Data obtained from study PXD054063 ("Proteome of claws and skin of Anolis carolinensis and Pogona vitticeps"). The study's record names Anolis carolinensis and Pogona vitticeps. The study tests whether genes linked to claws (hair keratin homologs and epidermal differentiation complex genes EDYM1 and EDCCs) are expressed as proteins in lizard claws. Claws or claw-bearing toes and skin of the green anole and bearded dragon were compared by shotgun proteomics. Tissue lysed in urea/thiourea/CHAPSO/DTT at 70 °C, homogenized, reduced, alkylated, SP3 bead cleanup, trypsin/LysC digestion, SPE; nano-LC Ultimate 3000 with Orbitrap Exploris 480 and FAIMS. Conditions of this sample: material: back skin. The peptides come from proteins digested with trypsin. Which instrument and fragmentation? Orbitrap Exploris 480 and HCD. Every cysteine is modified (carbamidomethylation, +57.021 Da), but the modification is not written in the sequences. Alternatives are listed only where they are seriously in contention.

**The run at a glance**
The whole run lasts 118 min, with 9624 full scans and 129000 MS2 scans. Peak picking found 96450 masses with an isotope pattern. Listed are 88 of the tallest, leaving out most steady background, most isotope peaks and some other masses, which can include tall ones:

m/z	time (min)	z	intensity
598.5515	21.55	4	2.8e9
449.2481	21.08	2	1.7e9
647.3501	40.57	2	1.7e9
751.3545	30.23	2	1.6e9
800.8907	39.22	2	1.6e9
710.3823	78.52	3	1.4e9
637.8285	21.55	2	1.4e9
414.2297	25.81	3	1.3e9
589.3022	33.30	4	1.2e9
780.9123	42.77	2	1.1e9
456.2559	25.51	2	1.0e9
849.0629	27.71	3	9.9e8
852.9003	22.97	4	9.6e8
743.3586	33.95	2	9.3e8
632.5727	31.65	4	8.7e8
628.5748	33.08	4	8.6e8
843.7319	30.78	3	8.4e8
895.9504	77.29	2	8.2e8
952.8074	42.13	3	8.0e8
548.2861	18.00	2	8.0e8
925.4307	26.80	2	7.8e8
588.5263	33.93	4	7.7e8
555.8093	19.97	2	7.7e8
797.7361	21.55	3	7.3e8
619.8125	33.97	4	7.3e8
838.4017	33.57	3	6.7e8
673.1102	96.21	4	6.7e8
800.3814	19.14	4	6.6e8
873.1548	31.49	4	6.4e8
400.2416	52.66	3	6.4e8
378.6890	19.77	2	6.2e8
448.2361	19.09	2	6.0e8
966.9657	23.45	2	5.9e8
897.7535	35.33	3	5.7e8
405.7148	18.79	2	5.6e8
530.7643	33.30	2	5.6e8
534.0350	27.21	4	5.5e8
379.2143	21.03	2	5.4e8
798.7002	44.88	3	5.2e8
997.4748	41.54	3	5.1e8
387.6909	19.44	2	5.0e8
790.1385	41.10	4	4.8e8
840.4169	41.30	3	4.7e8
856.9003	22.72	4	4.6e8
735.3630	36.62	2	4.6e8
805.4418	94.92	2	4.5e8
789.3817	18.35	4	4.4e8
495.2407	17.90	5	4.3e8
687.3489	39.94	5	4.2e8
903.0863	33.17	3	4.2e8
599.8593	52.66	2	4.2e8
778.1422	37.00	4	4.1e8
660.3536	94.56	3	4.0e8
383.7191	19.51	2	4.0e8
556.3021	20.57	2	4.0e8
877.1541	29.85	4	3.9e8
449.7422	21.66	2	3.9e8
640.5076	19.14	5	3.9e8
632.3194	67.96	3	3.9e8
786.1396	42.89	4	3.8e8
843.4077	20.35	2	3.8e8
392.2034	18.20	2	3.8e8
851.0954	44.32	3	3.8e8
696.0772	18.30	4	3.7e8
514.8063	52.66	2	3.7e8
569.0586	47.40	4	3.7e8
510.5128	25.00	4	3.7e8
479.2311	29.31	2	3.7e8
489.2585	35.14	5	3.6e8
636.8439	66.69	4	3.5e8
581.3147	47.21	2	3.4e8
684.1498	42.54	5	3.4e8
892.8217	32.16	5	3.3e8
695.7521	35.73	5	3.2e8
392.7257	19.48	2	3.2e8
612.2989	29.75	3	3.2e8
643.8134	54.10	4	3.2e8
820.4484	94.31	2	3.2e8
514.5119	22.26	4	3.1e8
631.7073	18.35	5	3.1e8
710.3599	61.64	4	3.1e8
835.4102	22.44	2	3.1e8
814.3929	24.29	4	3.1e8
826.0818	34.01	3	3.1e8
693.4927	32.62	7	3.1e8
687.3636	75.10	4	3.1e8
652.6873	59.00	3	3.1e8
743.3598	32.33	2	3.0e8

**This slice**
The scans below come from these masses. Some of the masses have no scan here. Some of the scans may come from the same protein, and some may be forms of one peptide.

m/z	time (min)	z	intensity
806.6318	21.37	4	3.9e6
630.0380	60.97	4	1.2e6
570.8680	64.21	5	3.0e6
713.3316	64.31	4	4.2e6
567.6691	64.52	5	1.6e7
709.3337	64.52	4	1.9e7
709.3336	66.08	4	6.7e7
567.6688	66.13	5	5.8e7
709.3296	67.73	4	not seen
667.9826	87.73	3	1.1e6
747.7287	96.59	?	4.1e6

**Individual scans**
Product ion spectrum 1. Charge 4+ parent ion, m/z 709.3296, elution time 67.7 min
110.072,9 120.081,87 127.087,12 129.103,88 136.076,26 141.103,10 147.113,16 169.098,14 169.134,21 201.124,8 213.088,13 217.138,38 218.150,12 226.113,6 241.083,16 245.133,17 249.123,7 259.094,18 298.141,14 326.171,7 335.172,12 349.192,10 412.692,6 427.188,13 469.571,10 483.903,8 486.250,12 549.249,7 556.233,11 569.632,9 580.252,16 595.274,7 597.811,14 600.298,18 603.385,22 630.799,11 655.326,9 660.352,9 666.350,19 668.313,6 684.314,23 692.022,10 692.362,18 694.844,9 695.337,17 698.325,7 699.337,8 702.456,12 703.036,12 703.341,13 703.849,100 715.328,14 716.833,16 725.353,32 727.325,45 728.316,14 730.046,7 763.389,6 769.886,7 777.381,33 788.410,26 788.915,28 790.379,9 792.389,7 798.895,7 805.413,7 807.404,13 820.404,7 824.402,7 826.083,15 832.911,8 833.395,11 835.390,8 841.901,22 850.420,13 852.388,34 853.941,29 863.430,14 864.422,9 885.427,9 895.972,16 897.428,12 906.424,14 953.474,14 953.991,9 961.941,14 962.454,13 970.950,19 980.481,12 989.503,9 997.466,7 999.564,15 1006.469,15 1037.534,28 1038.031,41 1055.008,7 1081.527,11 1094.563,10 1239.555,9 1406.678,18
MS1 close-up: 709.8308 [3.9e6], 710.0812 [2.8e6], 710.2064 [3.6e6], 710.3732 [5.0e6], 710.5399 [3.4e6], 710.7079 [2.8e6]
Best candidate: (carb)-YKMNFPAEEEFPDLTKHNNHMAK
Probability: 0.65
Not ruled out: YK(carb)MNFPAEEEFPDLTKHNNHMAK (confidence 0.25)
Assigned peaks, assuming the first:
m/z 129.103: y1-H2O
m/z 120.081: imm(F)
m/z 727.325: b5
m/z 136.076: imm(Y)
m/z 600.298: y5
m/z 147.113: y1
m/z 580.252: b4
m/z 298.141: int PAE
m/z 961.941: y16-NH3^2
m/z 962.454: y8-NH3
m/z 486.250: y4
m/z 897.428: y15-NH3^2
m/z 218.150: y2
m/z 335.172: b2
m/z 349.192: y3
m/z 694.844: y12-NH3^2
m/z 110.072: imm(H)
m/z 790.379: y20^3
m/z 832.911: y14-NH3^2
m/z 201.124: y2-NH3
m/z 326.171: int PDL
m/z 997.466: y17-NH3^2
m/z 412.692: b6^2

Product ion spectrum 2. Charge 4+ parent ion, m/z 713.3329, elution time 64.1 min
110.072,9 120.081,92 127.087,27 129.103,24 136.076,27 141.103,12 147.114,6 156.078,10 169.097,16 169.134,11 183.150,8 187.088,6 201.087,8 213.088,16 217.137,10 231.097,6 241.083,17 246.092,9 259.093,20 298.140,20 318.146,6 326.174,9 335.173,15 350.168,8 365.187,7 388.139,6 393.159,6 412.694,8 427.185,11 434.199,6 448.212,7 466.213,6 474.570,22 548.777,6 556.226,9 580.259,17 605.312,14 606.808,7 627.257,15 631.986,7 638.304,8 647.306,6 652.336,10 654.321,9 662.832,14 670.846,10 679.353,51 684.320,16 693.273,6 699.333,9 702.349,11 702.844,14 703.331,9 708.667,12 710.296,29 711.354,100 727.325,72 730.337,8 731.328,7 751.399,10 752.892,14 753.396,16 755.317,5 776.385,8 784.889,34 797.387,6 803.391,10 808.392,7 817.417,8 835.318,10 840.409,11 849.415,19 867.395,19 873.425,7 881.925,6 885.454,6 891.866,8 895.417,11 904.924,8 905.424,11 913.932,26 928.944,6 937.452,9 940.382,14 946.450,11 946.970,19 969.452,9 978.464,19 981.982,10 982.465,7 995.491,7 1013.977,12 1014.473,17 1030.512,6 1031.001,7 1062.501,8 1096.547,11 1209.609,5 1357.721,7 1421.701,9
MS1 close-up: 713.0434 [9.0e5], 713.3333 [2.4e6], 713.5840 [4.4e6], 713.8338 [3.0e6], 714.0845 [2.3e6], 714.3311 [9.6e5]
Best candidate: (carb)-YKMNFPAEEEFPDLTKHNNHM(ox)AK
Probability: 0.65
Not ruled out: YK(carb)MNFPAEEEFPDLTKHNNHM(ox)AK (confidence 0.20)
Assigned peaks, assuming the first:
m/z 711.354: y12^2
m/z 120.081: imm(F)
m/z 727.325: b5
m/z 679.353: y12-CH4SO^2
m/z 784.889: y13^2
m/z 710.296: b5-NH3
m/z 136.076: imm(Y)
m/z 913.932: y15^2
m/z 129.103: y1-H2O
m/z 474.570: y12^3
m/z 298.140: int PAE
m/z 259.093: int EE
m/z 849.415: y14^2
m/z 978.464: y16^2
m/z 867.395: y7
m/z 580.259: b4
m/z 1014.473: y17^2+i
m/z 241.083: int EE-H2O
m/z 169.097: int PA
m/z 753.396: y13-CH4SO^2+i
m/z 213.088: int PD
m/z 335.173: b2
m/z 662.832: y11^2
m/z 605.312: y10^2
m/z 752.892: y13-CH4SO^2
m/z 702.844: y12-NH3^2
m/z 1013.977: y17^2
m/z 141.103: int PA-CO
m/z 708.667: y18^3
m/z 905.424: y15-NH3^2
m/z 1096.547: y9
m/z 427.185: int PAEE
m/z 702.349: y12-H2O^2
m/z 895.417: b7
m/z 840.409: y14-H2O^2
m/z 946.450: y16-CH4SO^2
m/z 803.391: y7-CH4SO
m/z 969.452: y16-H2O^2
m/z 654.321: y11-NH3^2
m/z 699.333: a5
m/z 1421.701: y12
m/z 556.226: int PAEEE
m/z 326.174: int PDL
m/z 110.072: imm(H)
m/z 246.092: int MN
m/z 1062.501: y18^2
m/z 201.087: int AE
m/z 904.924: y15-H2O^2
m/z 730.337: y6
m/z 776.385: y13-NH3^2
m/z 412.694: b6^2
m/z 365.187: y3
m/z 448.212: b7^2
m/z 995.491: y8
m/z 434.199: y7^2
m/z 548.777: y9^2
m/z 466.213: b3
m/z 231.097: int EE-CO
m/z 318.146: b2-NH3
m/z 388.139: int EEE
m/z 147.114: y1
m/z 393.159: int MNF
m/z 755.317: b12-NH3^2
m/z 1209.609: y10

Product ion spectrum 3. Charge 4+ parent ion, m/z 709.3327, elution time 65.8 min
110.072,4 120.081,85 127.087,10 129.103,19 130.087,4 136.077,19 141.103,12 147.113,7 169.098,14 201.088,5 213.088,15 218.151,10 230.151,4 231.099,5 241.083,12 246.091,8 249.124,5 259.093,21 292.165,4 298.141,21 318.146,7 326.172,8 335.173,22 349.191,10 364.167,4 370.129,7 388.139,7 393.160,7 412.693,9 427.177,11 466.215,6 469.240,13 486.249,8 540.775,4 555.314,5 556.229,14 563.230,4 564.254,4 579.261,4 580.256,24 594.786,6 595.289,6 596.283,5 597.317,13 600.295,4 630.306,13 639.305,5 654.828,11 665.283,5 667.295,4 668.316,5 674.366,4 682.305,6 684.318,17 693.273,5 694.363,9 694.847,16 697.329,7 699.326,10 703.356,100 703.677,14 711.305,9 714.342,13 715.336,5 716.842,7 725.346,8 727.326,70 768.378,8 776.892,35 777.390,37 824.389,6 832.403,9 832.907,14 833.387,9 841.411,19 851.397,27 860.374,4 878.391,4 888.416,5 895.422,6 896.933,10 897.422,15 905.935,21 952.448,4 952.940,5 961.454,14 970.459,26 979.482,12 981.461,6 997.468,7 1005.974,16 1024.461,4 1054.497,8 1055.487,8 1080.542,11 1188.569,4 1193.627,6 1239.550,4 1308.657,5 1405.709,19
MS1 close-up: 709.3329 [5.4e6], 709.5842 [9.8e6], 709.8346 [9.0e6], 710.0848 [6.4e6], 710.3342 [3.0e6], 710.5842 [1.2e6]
Best candidate: (carb)-YKMNFPAEEEFPDLTKHNNHMAK
Probability: 0.80
Not ruled out: YK(carb)MNFPAEEEFPDLTKHNNHMAK (confidence 0.05)
Assigned peaks, assuming the first:
m/z 703.356: y12^2
m/z 120.081: imm(F)
m/z 727.326: b5
m/z 777.390: y13^2+i
m/z 776.892: y13^2
m/z 851.397: y7
m/z 970.459: y16^2
m/z 580.256: b4
m/z 335.173: b2
m/z 259.093: int EE
m/z 905.935: y15^2
m/z 298.141: int PAE
m/z 129.103: y1-H2O
m/z 1405.709: y12
m/z 841.411: y14^2
m/z 136.077: imm(Y)
m/z 1005.974: y17^2
m/z 694.847: y12-NH3^2
m/z 213.088: int PD
m/z 897.422: y15-NH3^2
m/z 832.907: y14-NH3^2
m/z 169.098: int PA
m/z 556.229: int PAEEE
m/z 961.454: y16-H2O^2
m/z 469.240: y12^3
m/z 597.317: y10^2
m/z 714.342: y6
m/z 141.103: int PA-CO
m/z 241.083: int EE-H2O
m/z 1080.542: y9
m/z 654.828: y11^2
m/z 349.191: y3
m/z 218.151: y2
m/z 896.933: y15-H2O^2
m/z 412.693: b6^2
m/z 832.403: y14-H2O^2
m/z 486.249: y4
m/z 768.378: y13-NH3^2
m/z 326.172: int PDL
m/z 246.091: int MN
m/z 1054.497: y18^2
m/z 997.468: y17-NH3^2
m/z 370.129: int EEE-H2O
m/z 393.160: int MNF
m/z 147.113: y1
m/z 388.139: int EEE
m/z 318.146: b2-NH3
m/z 895.422: b7
m/z 1193.627: y10
m/z 466.215: b3
m/z 555.314: int PDLTK
m/z 231.099: int EE-CO
m/z 201.088: int AE
m/z 1308.657: y11
m/z 563.230: b4-NH3
m/z 540.775: y9^2
m/z 110.072: imm(H)
m/z 878.391: b7-NH3
m/z 364.167: b5^2
m/z 1024.461: b8
m/z 600.295: y5
m/z 230.151: int TK
m/z 130.087: y1-NH3

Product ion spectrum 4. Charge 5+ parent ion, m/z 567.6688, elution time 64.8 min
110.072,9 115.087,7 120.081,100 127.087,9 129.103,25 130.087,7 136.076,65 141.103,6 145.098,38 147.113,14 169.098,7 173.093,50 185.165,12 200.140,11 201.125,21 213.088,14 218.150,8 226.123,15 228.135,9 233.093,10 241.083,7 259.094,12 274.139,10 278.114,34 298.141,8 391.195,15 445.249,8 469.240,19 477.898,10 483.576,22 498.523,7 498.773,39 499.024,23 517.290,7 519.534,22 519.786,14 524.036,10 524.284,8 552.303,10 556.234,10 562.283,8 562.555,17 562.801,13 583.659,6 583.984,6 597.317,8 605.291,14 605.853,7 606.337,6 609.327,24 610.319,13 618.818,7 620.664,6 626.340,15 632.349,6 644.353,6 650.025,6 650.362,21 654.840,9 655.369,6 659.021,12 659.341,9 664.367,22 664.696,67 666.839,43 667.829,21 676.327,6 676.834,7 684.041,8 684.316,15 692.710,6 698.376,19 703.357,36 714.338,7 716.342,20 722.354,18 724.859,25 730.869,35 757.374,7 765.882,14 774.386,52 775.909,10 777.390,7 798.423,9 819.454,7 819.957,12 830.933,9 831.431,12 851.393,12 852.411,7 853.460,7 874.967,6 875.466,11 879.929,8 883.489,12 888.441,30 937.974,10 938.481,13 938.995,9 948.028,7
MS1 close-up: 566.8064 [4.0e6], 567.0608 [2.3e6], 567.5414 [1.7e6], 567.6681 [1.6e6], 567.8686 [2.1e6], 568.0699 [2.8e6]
Best candidate: YKMNFPAEEEFPDLTK(carb)HNNHMAK
Probability: 0.80
Assigned peaks:
m/z 120.081: imm(F)
m/z 136.076: imm(Y)
m/z 129.103: y1-H2O
m/z 724.859: y12^2
m/z 483.576: y12^3
m/z 201.125: y2-NH3
m/z 716.342: y12-NH3^2
m/z 391.195: b6^2
m/z 684.316: b5
m/z 147.113: y1
m/z 851.393: y7
m/z 200.140: y2-H2O
m/z 110.072: imm(H)
m/z 298.141: int PAE
m/z 562.283: y9^2
m/z 218.150: y2
m/z 852.411: b7
m/z 676.834: y11^2+i
m/z 618.818: y10^2
m/z 130.087: y1-NH3
m/z 714.338: y6
m/z 676.327: y11^2

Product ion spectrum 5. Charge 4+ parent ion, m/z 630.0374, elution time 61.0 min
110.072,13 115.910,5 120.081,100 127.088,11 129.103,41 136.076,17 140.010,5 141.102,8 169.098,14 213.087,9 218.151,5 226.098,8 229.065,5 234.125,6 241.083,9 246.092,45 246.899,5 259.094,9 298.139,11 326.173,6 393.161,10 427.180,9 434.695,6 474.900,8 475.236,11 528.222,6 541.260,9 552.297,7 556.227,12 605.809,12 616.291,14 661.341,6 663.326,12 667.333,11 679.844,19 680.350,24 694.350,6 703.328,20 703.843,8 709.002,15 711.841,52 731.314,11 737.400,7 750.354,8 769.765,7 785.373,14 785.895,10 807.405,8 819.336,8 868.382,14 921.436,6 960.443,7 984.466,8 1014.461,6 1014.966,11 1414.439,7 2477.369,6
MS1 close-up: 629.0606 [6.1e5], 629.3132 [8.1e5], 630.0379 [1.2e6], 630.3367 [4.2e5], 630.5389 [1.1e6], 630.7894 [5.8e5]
Best candidate: MNFPAEEEFPDLTKHN(deam)NHM(ox)AK
Probability: 0.90
Assigned peaks:
m/z 120.081: imm(F)
m/z 711.841: y12^2
m/z 246.092: b2
m/z 129.103: y1-H2O
m/z 680.350: y12-CH4SO^2+i
m/z 703.328: y12-NH3^2
m/z 679.844: y12-CH4SO^2
m/z 709.002: y18^3
m/z 868.382: y7
m/z 169.098: int PA
m/z 616.291: y5
m/z 785.373: y13^2
m/z 110.072: imm(H)
m/z 663.326: y11^2
m/z 605.809: y10^2
m/z 556.227: int PAEEE
m/z 731.314: y6
m/z 298.139: int PAE
m/z 475.236: y12^3+i
m/z 1014.966: y17^2+i
m/z 393.161: b3
m/z 213.087: int PD
m/z 241.083: int EE-H2O
m/z 259.094: int EE
m/z 819.336: b7
m/z 141.102: int PA-CO
m/z 474.900: y12^3
m/z 1014.461: y17^2
m/z 434.695: y7^2
m/z 326.173: int PDL
m/z 218.151: y2
m/z 229.065: b2-NH3

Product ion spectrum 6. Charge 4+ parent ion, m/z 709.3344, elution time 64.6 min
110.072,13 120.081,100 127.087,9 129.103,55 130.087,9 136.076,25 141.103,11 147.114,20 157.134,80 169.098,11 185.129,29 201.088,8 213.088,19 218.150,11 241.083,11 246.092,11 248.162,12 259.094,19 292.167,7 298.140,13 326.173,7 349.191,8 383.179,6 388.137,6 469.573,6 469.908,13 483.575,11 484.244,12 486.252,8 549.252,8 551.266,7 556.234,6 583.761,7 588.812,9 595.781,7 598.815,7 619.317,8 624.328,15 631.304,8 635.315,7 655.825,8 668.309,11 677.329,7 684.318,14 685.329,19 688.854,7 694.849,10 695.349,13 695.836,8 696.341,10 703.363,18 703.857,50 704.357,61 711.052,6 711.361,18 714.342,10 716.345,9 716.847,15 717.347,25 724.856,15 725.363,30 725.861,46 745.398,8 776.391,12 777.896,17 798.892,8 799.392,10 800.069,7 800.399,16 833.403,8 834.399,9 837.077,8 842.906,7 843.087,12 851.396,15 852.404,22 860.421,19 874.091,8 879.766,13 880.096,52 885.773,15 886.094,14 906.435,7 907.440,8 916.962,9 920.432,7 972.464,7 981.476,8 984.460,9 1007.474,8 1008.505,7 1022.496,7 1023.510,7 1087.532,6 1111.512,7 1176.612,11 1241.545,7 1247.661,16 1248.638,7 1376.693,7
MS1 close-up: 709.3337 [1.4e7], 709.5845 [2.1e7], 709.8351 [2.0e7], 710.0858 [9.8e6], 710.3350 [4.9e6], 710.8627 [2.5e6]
Best candidate: YKMNFPAEEEFPDLTK(carb)HNNHMAK
Probability: 0.75
Assigned peaks:
m/z 120.081: imm(F)
m/z 129.103: y1-H2O
m/z 136.076: imm(Y)
m/z 852.404: b7
m/z 147.114: y1
m/z 724.856: y12^2
m/z 851.396: y7
m/z 716.847: y12-NH3^2+i
m/z 684.318: b5
m/z 110.072: imm(H)
m/z 298.140: int PAE
m/z 483.575: y12^3
m/z 218.150: y2
m/z 714.342: y6
m/z 834.399: b7-H2O
m/z 716.345: y12-NH3^2
m/z 130.087: y1-NH3
m/z 349.191: y3
m/z 486.252: y4
m/z 292.167: b2
m/z 326.173: int PDL
m/z 1022.496: y8
m/z 388.137: int EEE

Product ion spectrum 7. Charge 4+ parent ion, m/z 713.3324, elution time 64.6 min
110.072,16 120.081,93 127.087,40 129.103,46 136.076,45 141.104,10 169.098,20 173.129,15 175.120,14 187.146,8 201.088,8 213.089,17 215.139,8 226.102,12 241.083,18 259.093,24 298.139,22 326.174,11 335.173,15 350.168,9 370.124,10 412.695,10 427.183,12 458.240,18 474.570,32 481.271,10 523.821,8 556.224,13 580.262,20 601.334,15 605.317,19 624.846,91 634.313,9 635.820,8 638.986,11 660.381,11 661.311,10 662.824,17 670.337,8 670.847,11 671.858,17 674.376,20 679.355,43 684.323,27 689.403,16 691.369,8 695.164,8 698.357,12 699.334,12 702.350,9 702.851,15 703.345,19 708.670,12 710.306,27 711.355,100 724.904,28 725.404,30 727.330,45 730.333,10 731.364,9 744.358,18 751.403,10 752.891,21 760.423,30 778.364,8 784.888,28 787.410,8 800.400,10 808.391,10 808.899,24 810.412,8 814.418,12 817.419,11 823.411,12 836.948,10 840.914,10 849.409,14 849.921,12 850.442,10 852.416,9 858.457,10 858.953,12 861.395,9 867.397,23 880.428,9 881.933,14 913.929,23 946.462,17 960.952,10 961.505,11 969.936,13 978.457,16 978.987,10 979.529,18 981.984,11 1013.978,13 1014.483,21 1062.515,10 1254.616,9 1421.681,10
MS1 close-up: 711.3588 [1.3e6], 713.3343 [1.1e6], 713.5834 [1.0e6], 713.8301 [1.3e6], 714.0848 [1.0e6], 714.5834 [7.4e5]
Best candidate: YK(carb)MNFPAEEEFPDLTKHNNHM(ox)AK
Probability: 0.70
Not ruled out: (carb)-YKMNFPAEEEFPDLTKHNNHM(ox)AK (confidence 0.15)
Assigned peaks, assuming the first:
m/z 711.355: y12^2
m/z 120.081: imm(F)
m/z 129.103: y1-H2O
m/z 727.330: b5
m/z 136.076: imm(Y)
m/z 679.355: y12-CH4SO^2
m/z 474.570: y12^3
m/z 784.888: y13^2
m/z 710.306: b5-NH3
m/z 913.929: y15^2
m/z 867.397: y7
m/z 298.139: int PAE
m/z 1014.483: y17^2+i
m/z 752.891: y13-CH4SO^2
m/z 580.262: b4
m/z 605.317: y10^2
m/z 946.462: y16-CH4SO^2
m/z 662.824: y11^2
m/z 110.072: imm(H)
m/z 978.457: y16^2
m/z 335.173: b2
m/z 702.851: y12-NH3^2
m/z 849.409: y14^2
m/z 881.933: y15-CH4SO^2
m/z 1013.978: y17^2
m/z 969.936: y16-NH3^2
m/z 699.334: a5
m/z 708.670: y18^3
m/z 427.183: int PAEE
m/z 326.174: int PDL
m/z 1062.515: y18^2
m/z 840.914: y14-NH3^2
m/z 730.333: y6
m/z 412.695: b6^2
m/z 1421.681: y12
m/z 702.350: y12-H2O^2

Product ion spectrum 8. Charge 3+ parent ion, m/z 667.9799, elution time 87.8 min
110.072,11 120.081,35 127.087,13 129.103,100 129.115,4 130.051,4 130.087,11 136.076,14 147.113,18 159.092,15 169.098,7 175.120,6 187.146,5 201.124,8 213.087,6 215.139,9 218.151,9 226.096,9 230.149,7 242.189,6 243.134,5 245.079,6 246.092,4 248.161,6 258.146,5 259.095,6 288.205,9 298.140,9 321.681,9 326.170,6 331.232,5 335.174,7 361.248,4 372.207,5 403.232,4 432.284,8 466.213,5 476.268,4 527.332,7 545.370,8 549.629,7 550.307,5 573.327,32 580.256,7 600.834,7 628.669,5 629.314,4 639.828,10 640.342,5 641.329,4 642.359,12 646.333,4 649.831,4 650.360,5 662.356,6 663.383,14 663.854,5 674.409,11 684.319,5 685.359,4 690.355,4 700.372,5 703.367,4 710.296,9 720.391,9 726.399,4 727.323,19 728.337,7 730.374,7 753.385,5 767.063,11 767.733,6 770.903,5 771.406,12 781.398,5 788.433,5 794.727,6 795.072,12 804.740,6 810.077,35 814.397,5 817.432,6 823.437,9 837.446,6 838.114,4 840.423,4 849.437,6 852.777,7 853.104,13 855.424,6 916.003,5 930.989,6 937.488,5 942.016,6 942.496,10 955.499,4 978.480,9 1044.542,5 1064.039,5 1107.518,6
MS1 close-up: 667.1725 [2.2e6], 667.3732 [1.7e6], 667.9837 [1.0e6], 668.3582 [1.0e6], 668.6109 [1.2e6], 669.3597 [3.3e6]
Best candidate: (carb)-YKMNFPAEEEFPDLTK
Probability: 0.45
Not ruled out: YK(carb)MNFPAEEEFPDLTK (confidence 0.45)
Assigned peaks, assuming the first:
m/z 129.103: y1-H2O
m/z 120.081: imm(F)
m/z 573.327: y5
m/z 727.323: b5
m/z 147.113: y1
m/z 136.076: imm(Y)
m/z 130.087: y1-NH3
m/z 720.391: y6
m/z 298.140: int PAE
m/z 978.480: y8
m/z 710.296: b5-NH3
m/z 335.174: b2
m/z 580.256: b4
m/z 230.149: y2-H2O
m/z 326.170: int PDL
m/z 849.437: y7
m/z 1107.518: y9
m/z 248.161: y2
m/z 466.213: b3
m/z 361.248: y3
m/z 703.367: y6-NH3
m/z 476.268: y4

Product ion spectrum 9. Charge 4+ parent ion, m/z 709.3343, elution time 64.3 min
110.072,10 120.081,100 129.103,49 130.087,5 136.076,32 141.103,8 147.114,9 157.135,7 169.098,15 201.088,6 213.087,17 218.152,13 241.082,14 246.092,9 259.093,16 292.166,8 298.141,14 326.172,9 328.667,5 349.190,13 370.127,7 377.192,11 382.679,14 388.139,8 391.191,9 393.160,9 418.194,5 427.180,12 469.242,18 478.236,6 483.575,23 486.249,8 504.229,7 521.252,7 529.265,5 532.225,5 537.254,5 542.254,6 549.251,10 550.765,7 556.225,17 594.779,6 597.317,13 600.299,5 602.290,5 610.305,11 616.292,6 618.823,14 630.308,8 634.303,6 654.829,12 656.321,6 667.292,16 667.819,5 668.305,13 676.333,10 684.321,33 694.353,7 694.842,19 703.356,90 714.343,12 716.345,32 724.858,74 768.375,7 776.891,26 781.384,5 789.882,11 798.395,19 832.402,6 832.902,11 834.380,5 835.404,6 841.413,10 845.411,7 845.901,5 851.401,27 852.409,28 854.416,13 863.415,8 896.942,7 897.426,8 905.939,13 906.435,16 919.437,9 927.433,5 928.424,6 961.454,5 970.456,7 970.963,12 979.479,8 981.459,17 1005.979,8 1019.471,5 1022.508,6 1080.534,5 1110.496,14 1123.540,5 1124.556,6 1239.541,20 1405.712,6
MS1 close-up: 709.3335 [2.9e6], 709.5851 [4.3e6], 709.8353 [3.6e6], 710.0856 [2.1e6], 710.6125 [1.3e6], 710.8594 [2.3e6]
Best candidate: no peptide assigned

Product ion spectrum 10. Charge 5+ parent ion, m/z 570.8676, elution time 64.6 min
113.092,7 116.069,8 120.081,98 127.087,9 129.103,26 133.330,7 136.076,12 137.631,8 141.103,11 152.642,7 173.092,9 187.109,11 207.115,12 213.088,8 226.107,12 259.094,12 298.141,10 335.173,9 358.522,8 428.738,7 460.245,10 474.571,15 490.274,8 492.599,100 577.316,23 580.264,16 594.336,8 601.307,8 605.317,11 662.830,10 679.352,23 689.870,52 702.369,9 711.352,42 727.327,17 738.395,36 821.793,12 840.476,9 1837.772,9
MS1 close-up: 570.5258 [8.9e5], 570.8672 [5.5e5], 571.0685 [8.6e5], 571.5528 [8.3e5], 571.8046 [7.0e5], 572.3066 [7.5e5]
Best candidate: YK(carb)MNFPAEEEFPDLTKHNNHM(ox)AK
Probability: 0.25
Not ruled out: (carb)-YKMNFPAEEEFPDLTKHNNHM(ox)AK (confidence 0.15)
Assigned peaks, assuming the first:
m/z 120.081: imm(F)
m/z 711.352: y12^2
m/z 129.103: y1-H2O
m/z 679.352: y12-CH4SO^2
m/z 727.327: b5
m/z 580.264: b4
m/z 474.571: y12^3
m/z 136.076: imm(Y)
m/z 605.317: y10^2
m/z 662.830: y11^2
m/z 298.141: int PAE
m/z 335.173: b2

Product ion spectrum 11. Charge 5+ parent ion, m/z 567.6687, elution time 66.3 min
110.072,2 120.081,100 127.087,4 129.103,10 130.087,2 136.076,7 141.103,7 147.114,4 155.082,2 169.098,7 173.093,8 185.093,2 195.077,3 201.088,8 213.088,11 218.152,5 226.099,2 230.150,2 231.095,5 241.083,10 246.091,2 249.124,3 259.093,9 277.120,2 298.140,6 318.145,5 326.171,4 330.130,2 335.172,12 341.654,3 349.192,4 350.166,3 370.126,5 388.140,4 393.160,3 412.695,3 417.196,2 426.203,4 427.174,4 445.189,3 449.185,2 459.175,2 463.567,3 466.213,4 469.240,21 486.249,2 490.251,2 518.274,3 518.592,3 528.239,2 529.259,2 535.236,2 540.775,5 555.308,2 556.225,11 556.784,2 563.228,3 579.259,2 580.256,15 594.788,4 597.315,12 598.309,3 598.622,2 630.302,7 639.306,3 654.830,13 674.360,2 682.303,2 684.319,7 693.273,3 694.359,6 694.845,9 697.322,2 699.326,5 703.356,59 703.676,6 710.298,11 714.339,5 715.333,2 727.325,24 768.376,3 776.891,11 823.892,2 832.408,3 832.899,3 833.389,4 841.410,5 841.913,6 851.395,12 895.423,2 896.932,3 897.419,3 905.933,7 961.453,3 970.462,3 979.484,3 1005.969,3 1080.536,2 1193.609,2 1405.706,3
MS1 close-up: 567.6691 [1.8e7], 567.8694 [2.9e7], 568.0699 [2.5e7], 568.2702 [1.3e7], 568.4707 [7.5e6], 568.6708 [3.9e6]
Best candidate: (carb)-YKMNFPAEEEFPDLTKHNNHMAK
Probability: 0.60
Not ruled out: YK(carb)MNFPAEEEFPDLTKHNNHMAK (confidence 0.25)
Assigned peaks, assuming the first:
m/z 120.081: imm(F)
m/z 703.356: y12^2
m/z 727.325: b5
m/z 469.240: y12^3
m/z 580.256: b4
m/z 654.830: y11^2
m/z 851.395: y7
m/z 335.172: b2
m/z 597.315: y10^2
m/z 556.225: int PAEEE
m/z 776.891: y13^2
m/z 213.088: int PD
m/z 710.298: b5-NH3
m/z 129.103: y1-H2O
m/z 241.083: int EE-H2O
m/z 694.845: y12-NH3^2
m/z 259.093: int EE
m/z 201.088: int AE
m/z 173.093: int AE-CO
m/z 169.098: int PA
m/z 141.103: int PA-CO
m/z 136.076: imm(Y)
m/z 905.933: y15^2
m/z 298.140: int PAE
m/z 841.913: y14^2+i
m/z 540.775: y9^2
m/z 218.152: y2
m/z 370.126: int EEE-H2O
m/z 714.339: y6
m/z 841.410: y14^2
m/z 318.145: b2-NH3
m/z 699.326: a5
m/z 147.114: y1
m/z 426.203: y7^2
m/z 388.140: int EEE
m/z 349.192: y3
m/z 326.171: int PDL
m/z 466.213: b3
m/z 249.124: int EF-CO
m/z 1005.969: y17^2
m/z 563.228: b4-NH3
m/z 979.484: y8
m/z 896.932: y15-H2O^2
m/z 832.899: y14-NH3^2
m/z 897.419: y15-NH3^2
m/z 768.376: y13-NH3^2
m/z 832.408: y14-H2O^2
m/z 412.695: b6^2
m/z 393.160: int MNF
m/z 970.462: y16^2
m/z 1405.706: y12
m/z 961.453: y16-H2O^2
m/z 246.091: int MN
m/z 486.249: y4
m/z 1080.536: y9
m/z 277.120: int EF
m/z 130.087: y1-NH3
m/z 459.175: int AEEE
m/z 330.130: int AEE
m/z 230.150: int TK
m/z 490.251: y8^2
m/z 895.423: b7
m/z 185.093: int PD-CO
m/z 449.185: b3-NH3
m/z 110.072: imm(H)

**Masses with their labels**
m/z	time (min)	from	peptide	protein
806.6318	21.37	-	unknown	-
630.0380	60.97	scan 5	MNFPAEEEFPDLTKHN(deam)NHM(ox)AK	CKM
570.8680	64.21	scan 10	YK(carb)MNFPAEEEFPDLTKHNNHM(ox)AK (only a guess)	CKM, if the peptide is right
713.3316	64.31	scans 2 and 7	YK(carb)MNFPAEEEFPDLTKHNNHM(ox)AK (site uncertain)	CKM
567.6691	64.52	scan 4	YKMNFPAEEEFPDLTK(carb)HNNHMAK (uncertain)	CKM, if the peptide is right
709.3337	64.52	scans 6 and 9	YKMNFPAEEEFPDLTK(carb)HNNHMAK (uncertain)	CKM, if the peptide is right
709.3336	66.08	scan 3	(carb)-YKMNFPAEEEFPDLTKHNNHMAK (site uncertain)	CKM
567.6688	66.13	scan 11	(carb)-YKMNFPAEEEFPDLTKHNNHMAK (site uncertain)	CKM
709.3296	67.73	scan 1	(carb)-YKMNFPAEEEFPDLTKHNNHMAK (site uncertain)	CKM
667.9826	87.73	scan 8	(carb)-YKMNFPAEEEFPDLTK (site uncertain)	CKM
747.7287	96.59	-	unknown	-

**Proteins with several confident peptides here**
- Scans 1, 2, 3, 5, 7, 8 and 11: 3 peptides of Creatine kinase M-type (CKM, A0A6J0T6F6). These scans cover residues 10-32 of its 381 residues. Scans 4, 6 and 10 may belong here too.